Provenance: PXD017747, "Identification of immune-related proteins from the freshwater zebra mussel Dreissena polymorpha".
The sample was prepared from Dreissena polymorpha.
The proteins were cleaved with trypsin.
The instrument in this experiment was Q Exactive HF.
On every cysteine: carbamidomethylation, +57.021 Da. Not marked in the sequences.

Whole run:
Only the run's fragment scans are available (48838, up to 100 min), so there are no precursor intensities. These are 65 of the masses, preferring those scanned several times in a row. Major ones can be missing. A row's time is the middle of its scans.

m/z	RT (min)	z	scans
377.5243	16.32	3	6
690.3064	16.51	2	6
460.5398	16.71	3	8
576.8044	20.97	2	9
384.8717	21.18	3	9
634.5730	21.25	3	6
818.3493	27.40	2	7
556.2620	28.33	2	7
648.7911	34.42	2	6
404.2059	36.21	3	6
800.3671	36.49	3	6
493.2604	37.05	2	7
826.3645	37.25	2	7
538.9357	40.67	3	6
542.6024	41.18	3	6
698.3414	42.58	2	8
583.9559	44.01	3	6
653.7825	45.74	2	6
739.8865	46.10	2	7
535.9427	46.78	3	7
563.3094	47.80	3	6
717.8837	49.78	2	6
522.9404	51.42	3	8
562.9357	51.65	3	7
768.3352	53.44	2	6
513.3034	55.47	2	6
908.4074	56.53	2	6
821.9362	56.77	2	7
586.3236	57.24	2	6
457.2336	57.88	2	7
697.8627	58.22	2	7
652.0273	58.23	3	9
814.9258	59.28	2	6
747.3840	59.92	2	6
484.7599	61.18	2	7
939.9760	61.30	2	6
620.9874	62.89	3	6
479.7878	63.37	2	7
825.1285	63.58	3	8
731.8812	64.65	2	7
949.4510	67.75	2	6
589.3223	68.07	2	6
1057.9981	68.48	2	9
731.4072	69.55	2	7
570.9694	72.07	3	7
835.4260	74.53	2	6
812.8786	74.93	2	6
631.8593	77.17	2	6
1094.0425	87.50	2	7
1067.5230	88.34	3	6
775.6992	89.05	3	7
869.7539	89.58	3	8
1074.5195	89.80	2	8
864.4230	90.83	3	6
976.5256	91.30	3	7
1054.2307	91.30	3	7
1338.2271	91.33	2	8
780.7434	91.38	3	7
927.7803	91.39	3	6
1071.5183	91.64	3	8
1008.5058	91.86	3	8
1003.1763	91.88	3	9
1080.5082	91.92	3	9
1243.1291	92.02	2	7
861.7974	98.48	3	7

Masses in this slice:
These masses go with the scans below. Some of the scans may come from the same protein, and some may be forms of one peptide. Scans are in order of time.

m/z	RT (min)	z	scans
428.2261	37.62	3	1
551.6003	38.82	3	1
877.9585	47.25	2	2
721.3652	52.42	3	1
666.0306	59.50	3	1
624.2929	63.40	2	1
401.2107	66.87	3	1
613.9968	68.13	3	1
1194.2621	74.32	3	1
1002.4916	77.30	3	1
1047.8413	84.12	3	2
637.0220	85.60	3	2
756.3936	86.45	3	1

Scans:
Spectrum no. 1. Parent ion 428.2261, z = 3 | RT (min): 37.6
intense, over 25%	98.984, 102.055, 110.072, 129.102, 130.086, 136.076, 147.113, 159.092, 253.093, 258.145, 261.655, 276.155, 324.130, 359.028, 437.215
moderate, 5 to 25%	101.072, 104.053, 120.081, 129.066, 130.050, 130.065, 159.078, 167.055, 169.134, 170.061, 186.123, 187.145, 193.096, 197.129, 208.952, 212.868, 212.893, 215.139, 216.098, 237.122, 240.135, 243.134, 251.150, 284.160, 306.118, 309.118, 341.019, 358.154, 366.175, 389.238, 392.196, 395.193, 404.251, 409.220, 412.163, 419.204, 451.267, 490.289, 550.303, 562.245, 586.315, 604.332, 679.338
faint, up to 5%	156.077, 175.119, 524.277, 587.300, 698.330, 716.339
Ranked matches:
#1 ADHLIENTLEK (99%)
From: glycine--tRNA ligase (DPMN_058679, A0A9D4C2M6)
Ion assignments: b(3) at 324.130 | y(1)-H2O at 129.102 | H immonium at 110.072 | y(1) at 147.113 | b(4) at 437.215 | y(2)-H2O at 258.145 | y(1)-NH3 at 130.086 | E immonium at 102.055 | y(2) at 276.155 | int. DH at 253.093 | b(5) at 550.303 | y(3) at 389.238 | b(3)-H2O at 306.118 | int. TL at 215.139 | a(4) at 409.220 | int. HL at 251.150 | y(4) at 490.289 | int. DHL at 366.175 | int. TL-CO at 187.145 | y(5) at 604.332 | int. IE at 243.134 | int. TL-H2O at 197.129 | int. NT at 216.098 | a(2) at 159.078 | b(4)-H2O at 419.204 | b(6) at 679.338 | y(5)-H2O at 586.315 | y(5)-NH3 at 587.300 | y(6)-NH3 at 716.339

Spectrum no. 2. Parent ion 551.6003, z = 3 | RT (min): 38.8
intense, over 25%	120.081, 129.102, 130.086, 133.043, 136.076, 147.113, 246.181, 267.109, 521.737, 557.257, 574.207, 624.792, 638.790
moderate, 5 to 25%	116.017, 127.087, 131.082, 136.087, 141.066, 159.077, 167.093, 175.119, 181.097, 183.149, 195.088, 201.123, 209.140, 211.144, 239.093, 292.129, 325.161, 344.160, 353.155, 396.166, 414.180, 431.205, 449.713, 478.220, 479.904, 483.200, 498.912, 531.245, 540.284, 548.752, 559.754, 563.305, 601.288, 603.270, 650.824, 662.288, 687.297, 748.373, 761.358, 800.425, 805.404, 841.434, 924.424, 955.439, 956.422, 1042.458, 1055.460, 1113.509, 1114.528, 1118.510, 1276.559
Ranked matches:
#1 ASGHVDRFQDYMVK (99%)
From: glycine--tRNA ligase (DPMN_058679, A0A9D4C2M6)
Ion assignments: y(1)-H2O at 129.102 | y(1) at 147.113 | y(1)-NH3 at 130.086 | Y immonium at 136.076 | F immonium at 120.081 | b(10)++ at 557.257 | y(2) at 246.181 | b(11)++ at 638.790 | y(10)++ at 650.824 | b(10) at 1113.509 | int. GH at 195.088 | a(2) at 131.082 | y(4) at 540.284 | y(9)++ at 601.288 | b(11) at 1276.559 | y(11)+++ at 479.904 | b(4) at 353.155 | int. GH-CO at 167.093 | b(2) at 159.077 | a(4) at 325.161 | y(12)+++ at 498.912 | b(2)-H2O at 141.066 | b(10)-NH3++ at 548.752
Probably mixed in: HEFCLCGGQSETVK, 3+, precursor 551.24. Ions: b(2) at 267.109 | b(3) at 414.180 | y(5) at 563.305 | b(4) at 574.207 | y(8) at 805.404

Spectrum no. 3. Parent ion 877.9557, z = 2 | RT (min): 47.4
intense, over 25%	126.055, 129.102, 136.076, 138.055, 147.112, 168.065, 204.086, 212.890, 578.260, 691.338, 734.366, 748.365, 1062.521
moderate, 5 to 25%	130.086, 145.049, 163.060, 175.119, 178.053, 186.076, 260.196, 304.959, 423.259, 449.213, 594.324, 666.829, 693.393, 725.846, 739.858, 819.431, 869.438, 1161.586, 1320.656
Ranked matches:
#1 RYEEIKNEVGNYIK (99%)
From: Elongation factor 1-alpha (DPMN_070061, A0A9D3Z4Q3)
Ion assignments: b(5) at 691.338 | b(4) at 578.260 | Y immonium at 136.076 | y(1)-H2O at 129.102 | b(8) at 1062.521 | b(12)++ at 748.365 | y(1) at 147.112 | parent-NH3++ at 869.438 | y(1)-NH3 at 130.086 | b(3) at 449.213 | y(5) at 594.324 | b(9) at 1161.586 | b(6) at 819.431 | y(3) at 423.259 | y(2) at 260.196 | b(11)++ at 666.829 | y(6) at 693.393

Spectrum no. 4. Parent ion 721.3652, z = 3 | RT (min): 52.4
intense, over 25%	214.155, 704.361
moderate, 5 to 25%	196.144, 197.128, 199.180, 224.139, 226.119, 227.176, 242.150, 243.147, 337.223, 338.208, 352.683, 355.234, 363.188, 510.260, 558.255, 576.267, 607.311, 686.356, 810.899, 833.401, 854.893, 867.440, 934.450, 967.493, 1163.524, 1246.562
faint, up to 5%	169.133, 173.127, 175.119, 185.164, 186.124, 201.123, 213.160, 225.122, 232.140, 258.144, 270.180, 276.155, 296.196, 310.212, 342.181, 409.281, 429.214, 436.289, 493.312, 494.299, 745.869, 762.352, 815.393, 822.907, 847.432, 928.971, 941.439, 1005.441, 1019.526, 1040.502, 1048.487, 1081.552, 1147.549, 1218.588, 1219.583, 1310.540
Ranked matches:
#1 QLIVGVNKM[Oxidation]DNTEPPFSEK (99%)
From: Elongation factor 1-alpha (DPMN_070061, A0A9D3Z4Q3)
Ion assignments: y(6) at 704.361 | a(2) at 214.155 | b(2) at 242.150 | b(2)-H2O at 224.139 | y(5) at 607.311 | b(3) at 355.234 | y(3) at 363.188 | b(3)-H2O at 337.223 | y(6)-H2O at 686.356 | b(3)-NH3 at 338.208 | int. LI-CO at 199.180 | int. PPFSE at 558.255 | int. NK at 243.147 | y(6)++ at 352.683 | y(11)-CH4SO at 1246.562 | y(8) at 934.450 | y(10) at 1163.524 | y(15)++ at 854.893 | int. LI at 227.176 | y(7) at 833.401 | y(4) at 510.260 | b(4)-H2O at 436.289 | y(9) at 1048.487 | b(5)-NH3 at 494.299 | y(2)-H2O at 258.144 | int. IV-CO at 185.164 | y(11) at 1310.540 | b(5)-H2O at 493.312 | y(2) at 276.155 | int. IVG at 270.180 | int. IV at 213.160 | int. PPF at 342.181 | int. PPFS at 429.214 | y(7)-H2O at 815.393 | b(2)-NH3 at 225.122

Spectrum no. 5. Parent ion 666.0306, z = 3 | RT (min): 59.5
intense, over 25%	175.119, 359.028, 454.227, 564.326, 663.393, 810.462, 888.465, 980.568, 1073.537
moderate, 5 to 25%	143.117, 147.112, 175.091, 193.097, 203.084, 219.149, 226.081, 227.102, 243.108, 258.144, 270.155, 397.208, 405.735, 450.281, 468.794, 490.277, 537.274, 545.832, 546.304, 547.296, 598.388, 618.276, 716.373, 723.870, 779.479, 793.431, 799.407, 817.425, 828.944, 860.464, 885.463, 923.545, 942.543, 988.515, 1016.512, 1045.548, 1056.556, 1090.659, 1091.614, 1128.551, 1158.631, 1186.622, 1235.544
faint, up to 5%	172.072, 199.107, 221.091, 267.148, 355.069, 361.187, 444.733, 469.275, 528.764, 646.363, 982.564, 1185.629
Ranked matches:
#1 GYLRPETAQGIFVNFKR (99%)
From: glycine--tRNA ligase (DPMN_058679, A0A9D4C2M6)
Ion assignments: y(6) at 810.462 | b(10) at 1073.537 | y(5) at 663.393 | y(4) at 564.326 | y(8) at 980.568 | y(1) at 175.119 | b(8) at 888.465 | b(11) at 1186.622 | a(2) at 193.097 | int. PE at 227.102 | a(11) at 1158.631 | b(7) at 817.425 | b(10)++ at 537.274 | a(10) at 1045.548 | y(7) at 923.545 | y(6)++ at 405.735 | a(8) at 860.464 | b(9) at 1016.512 | b(6) at 716.373 | y(4)-NH3 at 547.296 | b(4) at 490.277 | y(3) at 450.281 | b(7)-H2O at 799.407 | y(6)-NH3 at 793.431 | y(9)-NH3++ at 546.304 | a(9) at 988.515 | b(2)-H2O at 203.084 | int. PE-CO at 199.107 | b(8)++ at 444.733 | b(2) at 221.091 | int. FVN at 361.187 | y(5)-NH3 at 646.363 | b(10)-NH3++ at 528.764

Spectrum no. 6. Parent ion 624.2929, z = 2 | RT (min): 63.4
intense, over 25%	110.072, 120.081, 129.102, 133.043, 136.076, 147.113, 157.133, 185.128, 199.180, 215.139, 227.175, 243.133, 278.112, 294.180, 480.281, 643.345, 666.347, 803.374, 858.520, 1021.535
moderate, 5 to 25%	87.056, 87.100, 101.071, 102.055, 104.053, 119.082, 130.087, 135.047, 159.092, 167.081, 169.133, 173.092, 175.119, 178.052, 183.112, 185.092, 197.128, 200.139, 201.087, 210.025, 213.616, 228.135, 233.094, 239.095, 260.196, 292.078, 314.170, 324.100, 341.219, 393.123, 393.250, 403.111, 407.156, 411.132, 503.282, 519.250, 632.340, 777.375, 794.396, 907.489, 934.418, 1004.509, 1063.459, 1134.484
Ranked matches:
#1 LAEMCYSVFK (99%)
From: Uncharacterized protein (DPMN_172056, A0A9D4IG59)
Ion assignments: a(2) at 157.133 | b(2) at 185.128 | y(1)-H2O at 129.102 | Y immonium at 136.076 | y(2) at 294.180 | F immonium at 120.081 | y(1) at 147.113 | y(6) at 803.374 | y(4) at 480.281 | C(cam) immonium at 133.043 | y(5) at 643.345 | E immonium at 102.055 | y(8) at 1063.459 | b(3) at 314.170 | y(1)-NH3 at 130.087 | y(9) at 1134.484 | int. CYS-H2O at 393.123 | y(7) at 934.418 | M immonium at 104.053 | y(3) at 393.250 | int. CYS at 411.132

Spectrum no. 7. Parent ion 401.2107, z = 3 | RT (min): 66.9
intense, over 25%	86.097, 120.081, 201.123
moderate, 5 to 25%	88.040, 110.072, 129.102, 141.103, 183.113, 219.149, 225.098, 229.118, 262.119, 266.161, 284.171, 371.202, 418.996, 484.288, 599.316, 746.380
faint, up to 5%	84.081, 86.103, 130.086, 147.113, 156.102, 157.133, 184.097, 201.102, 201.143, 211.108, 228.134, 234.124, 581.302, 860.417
Ranked matches:
#1 DLLNFDISHK (99%)
From: glycine--tRNA ligase (DPMN_058679, A0A9D4C2M6)
Ion assignments: L/I immonium at 86.097 | a(2) at 201.123 | F immonium at 120.081 | y(6) at 746.380 | y(3) at 371.202 | int. SH at 225.098 | b(2) at 229.118 | a(1) at 88.040 | y(2) at 284.171 | y(1)-H2O at 129.102 | H immonium at 110.072 | y(4) at 484.288 | int. NF at 262.119 | y(5) at 599.316 | y(2)-H2O at 266.161 | y(7) at 860.417 | int. NF-CO at 234.124 | int. LN at 228.134 | K-NH3 immonium at 84.081 | b(2)-H2O at 211.108 | y(1) at 147.113 | y(5)-H2O at 581.302 | y(1)-NH3 at 130.086

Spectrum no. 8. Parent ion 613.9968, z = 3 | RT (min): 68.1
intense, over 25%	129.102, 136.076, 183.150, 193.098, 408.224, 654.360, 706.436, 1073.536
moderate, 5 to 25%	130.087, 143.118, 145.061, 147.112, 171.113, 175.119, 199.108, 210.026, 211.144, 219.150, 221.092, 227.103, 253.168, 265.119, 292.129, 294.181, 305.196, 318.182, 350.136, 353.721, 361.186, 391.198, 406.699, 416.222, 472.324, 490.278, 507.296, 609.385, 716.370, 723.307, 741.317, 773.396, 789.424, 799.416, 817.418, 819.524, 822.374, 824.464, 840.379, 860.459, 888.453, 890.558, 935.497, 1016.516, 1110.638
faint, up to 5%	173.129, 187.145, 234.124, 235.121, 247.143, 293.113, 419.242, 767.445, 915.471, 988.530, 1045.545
Against scan 5, the neutral mass is about 156.10 Da lighter. Recurring here: that scan's b(2), b(4), b(6), b(7), b(8), b(9) and b(10). Moved by the same mass: that scan's y(3) to 294.181 (y(2) here), y(4) to 408.224 (y(3) here), y(5) to 507.296 (y(4) here), y(6) to 654.360 (y(5) here), y(7) to 767.445 (y(6) here).
Ranked matches:
#1 GYLRPETAQGIFVNFK (99%)
From: glycine--tRNA ligase (DPMN_058679, A0A9D4C2M6)
Ion assignments: Y immonium at 136.076 | a(2) at 193.098 | y(5) at 654.360 | y(3) at 408.224 | b(10) at 1073.536 | y(1)-H2O at 129.102 | a(8) at 860.459 | y(4) at 507.296 | b(8) at 888.453 | y(7) at 824.464 | y(2) at 294.181 | b(2) at 221.092 | b(7) at 817.418 | b(6) at 716.370 | int. FVN at 361.186 | b(4) at 490.278 | y(1) at 147.112 | b(7)-H2O at 799.416 | y(3)-NH3 at 391.198 | int. GIF at 318.182 | int. FV-CO at 219.150 | y(8)-NH3 at 935.497 | int. GI-CO at 143.118 | int. GI at 171.113 | int. PE at 227.103 | y(1)-NH3 at 130.087 | int. PE-CO at 199.108 | a(7) at 789.424 | b(9) at 1016.516 | a(10) at 1045.545 | y(6) at 767.445 | int. FV at 247.143

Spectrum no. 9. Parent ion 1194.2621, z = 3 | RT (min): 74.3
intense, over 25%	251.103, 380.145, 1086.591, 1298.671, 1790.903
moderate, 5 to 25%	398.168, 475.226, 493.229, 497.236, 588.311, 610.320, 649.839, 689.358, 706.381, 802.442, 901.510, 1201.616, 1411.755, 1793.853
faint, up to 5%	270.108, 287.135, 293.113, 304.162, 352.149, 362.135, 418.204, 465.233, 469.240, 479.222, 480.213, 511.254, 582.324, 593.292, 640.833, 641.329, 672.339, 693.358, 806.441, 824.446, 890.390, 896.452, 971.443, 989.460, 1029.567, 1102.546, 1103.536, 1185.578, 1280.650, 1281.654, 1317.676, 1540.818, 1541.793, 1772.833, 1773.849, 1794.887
Ranked matches: unknown

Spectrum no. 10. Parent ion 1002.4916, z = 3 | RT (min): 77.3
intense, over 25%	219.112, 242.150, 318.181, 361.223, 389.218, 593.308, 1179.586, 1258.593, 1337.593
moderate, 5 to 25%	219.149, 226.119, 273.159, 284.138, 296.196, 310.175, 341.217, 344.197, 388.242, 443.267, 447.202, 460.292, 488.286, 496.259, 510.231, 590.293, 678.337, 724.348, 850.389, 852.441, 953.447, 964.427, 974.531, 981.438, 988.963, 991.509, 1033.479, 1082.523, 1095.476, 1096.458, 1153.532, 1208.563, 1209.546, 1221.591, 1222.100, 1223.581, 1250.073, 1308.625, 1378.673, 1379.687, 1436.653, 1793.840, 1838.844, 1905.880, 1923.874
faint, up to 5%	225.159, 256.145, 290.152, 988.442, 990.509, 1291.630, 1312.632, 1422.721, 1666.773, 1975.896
Ranked matches:
#1 AVAFVPISGWHGDNMIEPTEKMPWYK via the M+2 peak (99%)
From: Elongation factor 1-alpha (DPMN_070061, A0A9D3Z4Q3)
Ion assignments: b(3) at 242.150 | y(4) at 593.308 | b(4) at 389.218 | a(4) at 361.223 | y(9) at 1179.586 | y(21)++ at 1258.593 | int. VAF at 318.181 | int. AF at 219.112 | y(10) at 1308.625 | y(5) at 724.348 | int. PW at 284.138 | y(2) at 310.175 | a(5) at 460.292 | int. PISGWH at 678.337 | int. FVP at 344.197 | y(15) at 1838.844 | int. PWY at 447.202 | y(6) at 852.441 | y(9)++ at 590.293 | y(21)-NH3++ at 1250.073 | y(8) at 1082.523 | y(19)++ at 1153.532 | y(3) at 496.259 | b(5) at 488.286 | int. PW-CO at 256.145 | y(16) at 1975.896

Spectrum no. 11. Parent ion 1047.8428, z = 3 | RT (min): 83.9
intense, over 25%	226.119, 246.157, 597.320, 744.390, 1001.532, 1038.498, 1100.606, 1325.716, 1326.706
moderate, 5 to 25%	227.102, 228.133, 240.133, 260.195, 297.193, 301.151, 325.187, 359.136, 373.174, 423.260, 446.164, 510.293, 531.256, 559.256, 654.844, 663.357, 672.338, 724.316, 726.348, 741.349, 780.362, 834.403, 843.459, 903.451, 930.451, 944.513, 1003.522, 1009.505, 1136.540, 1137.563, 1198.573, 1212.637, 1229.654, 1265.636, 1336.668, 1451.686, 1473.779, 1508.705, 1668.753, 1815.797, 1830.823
Ranked matches: no peptide assigned
Seems to contain ions of: ISGDWILSHQQADGCFPQVGTVFSSYLK, 3+, precursor 1047.51. Ions: y(2) at 260.195 | b(4) at 373.174 | y(3) at 423.260 | y(4) at 510.293 | y(5) at 597.320 | b(6) at 672.338 | y(6) at 744.390 | y(7) at 843.459 | y(8) at 944.513 | y(9) at 1001.532 | b(9) at 1009.505 | y(10) at 1100.606 | b(10) at 1137.563 | y(12) at 1325.716 | b(12) at 1336.668 | b(13) at 1451.686 | b(14) at 1508.705 | b(15) at 1668.753

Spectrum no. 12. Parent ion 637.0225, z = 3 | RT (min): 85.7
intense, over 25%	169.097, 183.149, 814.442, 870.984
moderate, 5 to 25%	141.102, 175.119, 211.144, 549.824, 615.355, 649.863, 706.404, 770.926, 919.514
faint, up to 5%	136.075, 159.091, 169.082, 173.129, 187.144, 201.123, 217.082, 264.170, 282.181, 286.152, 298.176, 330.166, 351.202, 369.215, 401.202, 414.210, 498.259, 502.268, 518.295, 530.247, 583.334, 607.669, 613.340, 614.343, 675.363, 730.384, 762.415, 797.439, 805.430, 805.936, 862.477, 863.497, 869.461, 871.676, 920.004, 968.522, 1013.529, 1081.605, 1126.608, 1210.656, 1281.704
Ranked matches:
#1 APISELAEIVRDLAQQR (99%)
From: glycine--tRNA ligase (DPMN_058679, A0A9D4C2M6)
Ion assignments: y(14)++ at 814.442 | y(15)++ at 870.984 | int. PI-CO at 183.149 | b(2) at 169.097 | a(2) at 141.102 | y(12)++ at 706.404 | y(11)++ at 649.863 | y(13)++ at 770.926 | y(5) at 615.355 | y(1) at 175.119 | int. PI at 211.144 | y(16)++ at 919.514 | y(9)++ at 549.824 | y(8)-NH3 at 968.522 | y(7)-NH3 at 869.461 | int. SE at 217.082 | y(6) at 730.384 | int. PIS at 298.176 | y(10)++ at 614.343 | int. ISE at 330.166 | y(15)-NH3++ at 862.477 | y(9)-NH3 at 1081.605 | int. IS at 201.123 | b(3) at 282.181 | b(4) at 369.215 | int. IS-CO at 173.129 | y(2)-NH3 at 286.152 | y(16)+++ at 613.340 | y(10)-NH3 at 1210.656 | y(14)-NH3++ at 805.936 | b(3)-H2O at 264.170 | y(14)-H2O++ at 805.430 | int. SELA at 401.202 | b(4)-H2O at 351.202 | y(13)-NH3++ at 762.415 | b(5) at 498.259 | y(3)-NH3 at 414.210

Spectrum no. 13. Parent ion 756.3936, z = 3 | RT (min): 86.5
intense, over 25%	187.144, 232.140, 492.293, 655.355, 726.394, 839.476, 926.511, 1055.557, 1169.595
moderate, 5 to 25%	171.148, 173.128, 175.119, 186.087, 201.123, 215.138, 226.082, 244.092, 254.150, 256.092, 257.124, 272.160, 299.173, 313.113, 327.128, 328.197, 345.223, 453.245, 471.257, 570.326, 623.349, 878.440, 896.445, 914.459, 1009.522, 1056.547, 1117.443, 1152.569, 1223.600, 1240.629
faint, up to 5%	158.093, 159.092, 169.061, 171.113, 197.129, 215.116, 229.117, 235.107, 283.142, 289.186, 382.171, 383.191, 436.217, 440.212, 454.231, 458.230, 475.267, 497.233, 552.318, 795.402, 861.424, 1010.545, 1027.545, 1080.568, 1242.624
Ranked matches:
#1 TLGQAVADGTIANESLAYFLGR (99%)
From: glycine--tRNA ligase (DPMN_058679, A0A9D4C2M6)
Ion assignments: y(6) at 726.394 | y(5) at 655.355 | y(8) at 926.511 | a(2) at 187.144 | y(7) at 839.476 | y(4) at 492.293 | y(10) at 1169.595 | y(2) at 232.140 | y(9) at 1055.557 | b(2) at 215.138 | y(11) at 1240.629 | b(10)-H2O at 896.445 | int. GQ at 186.087 | y(3) at 345.223 | y(1) at 175.119 | b(6) at 570.326 | int. SL at 201.123 | int. GQA at 257.124 | y(11)-NH3 at 1223.600 | y(3)-NH3 at 328.197 | int. NE at 244.092 | b(5) at 471.257 | b(5)-H2O at 453.245 | b(10) at 914.459 | int. SL-CO at 173.128 | b(11)-H2O at 1009.522 | b(3) at 272.160 | y(10)-NH3 at 1152.569 | int. NE-H2O at 226.082 | b(7)-H2O at 623.349 | b(3)-H2O at 254.150 | int. LGQ at 299.173 | b(6)-H2O at 552.318 | y(1)-NH3 at 158.093 | b(4)-NH3 at 383.191 | b(5)-NH3 at 454.231 | b(12)-H2O at 1080.568 | y(2)-NH3 at 215.116 | b(9)-H2O at 795.402 | int. AY at 235.107 | y(4)-NH3 at 475.267 | int. LG at 171.113 | b(2)-H2O at 197.129 | b(11) at 1027.545

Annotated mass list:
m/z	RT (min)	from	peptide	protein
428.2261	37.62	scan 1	ADHLIENTLEK	glycine--tRNA ligase (A0A9D4C2M6)
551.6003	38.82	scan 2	ASGHVDRFQDYMVK	glycine--tRNA ligase (A0A9D4C2M6)
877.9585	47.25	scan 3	RYEEIKNEVGNYIK	Elongation factor 1-alpha (A0A9D3Z4Q3)
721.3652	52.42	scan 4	QLIVGVNKM[Oxidation]DNTEPPFSEK	Elongation factor 1-alpha (A0A9D3Z4Q3)
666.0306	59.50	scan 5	GYLRPETAQGIFVNFKR	glycine--tRNA ligase (A0A9D4C2M6)
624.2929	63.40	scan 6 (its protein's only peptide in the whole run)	LAEMCYSVFK	Uncharacterized protein (A0A9D4IG59) (rests on one peptide)
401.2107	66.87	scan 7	DLLNFDISHK	glycine--tRNA ligase (A0A9D4C2M6)
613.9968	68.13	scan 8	GYLRPETAQGIFVNFK	glycine--tRNA ligase (A0A9D4C2M6)
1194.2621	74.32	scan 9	unassigned	-
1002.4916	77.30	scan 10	AVAFVPISGWHGDNMIEPTEKMPWYK via the M+2 peak	Elongation factor 1-alpha (A0A9D3Z4Q3)
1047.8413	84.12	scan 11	unassigned	-
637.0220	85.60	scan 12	APISELAEIVRDLAQQR	glycine--tRNA ligase (A0A9D4C2M6)
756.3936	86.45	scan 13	TLGQAVADGTIANESLAYFLGR	glycine--tRNA ligase (A0A9D4C2M6)

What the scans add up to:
- Scans 1, 2, 5, 7, 8, 12 and 13: 7 peptides of glycine--tRNA ligase (DPMN_058679, A0A9D4C2M6). These scans cover residues 1-14, 24-34, 104-120, 202-223, 461-470 and 520-536 of its 556 residues.
- Scans 3, 4 and 10: 3 peptides of Elongation factor 1-alpha (DPMN_070061, A0A9D3Z4Q3). These scans cover residues 147-179 and 187-212 of its 459 residues.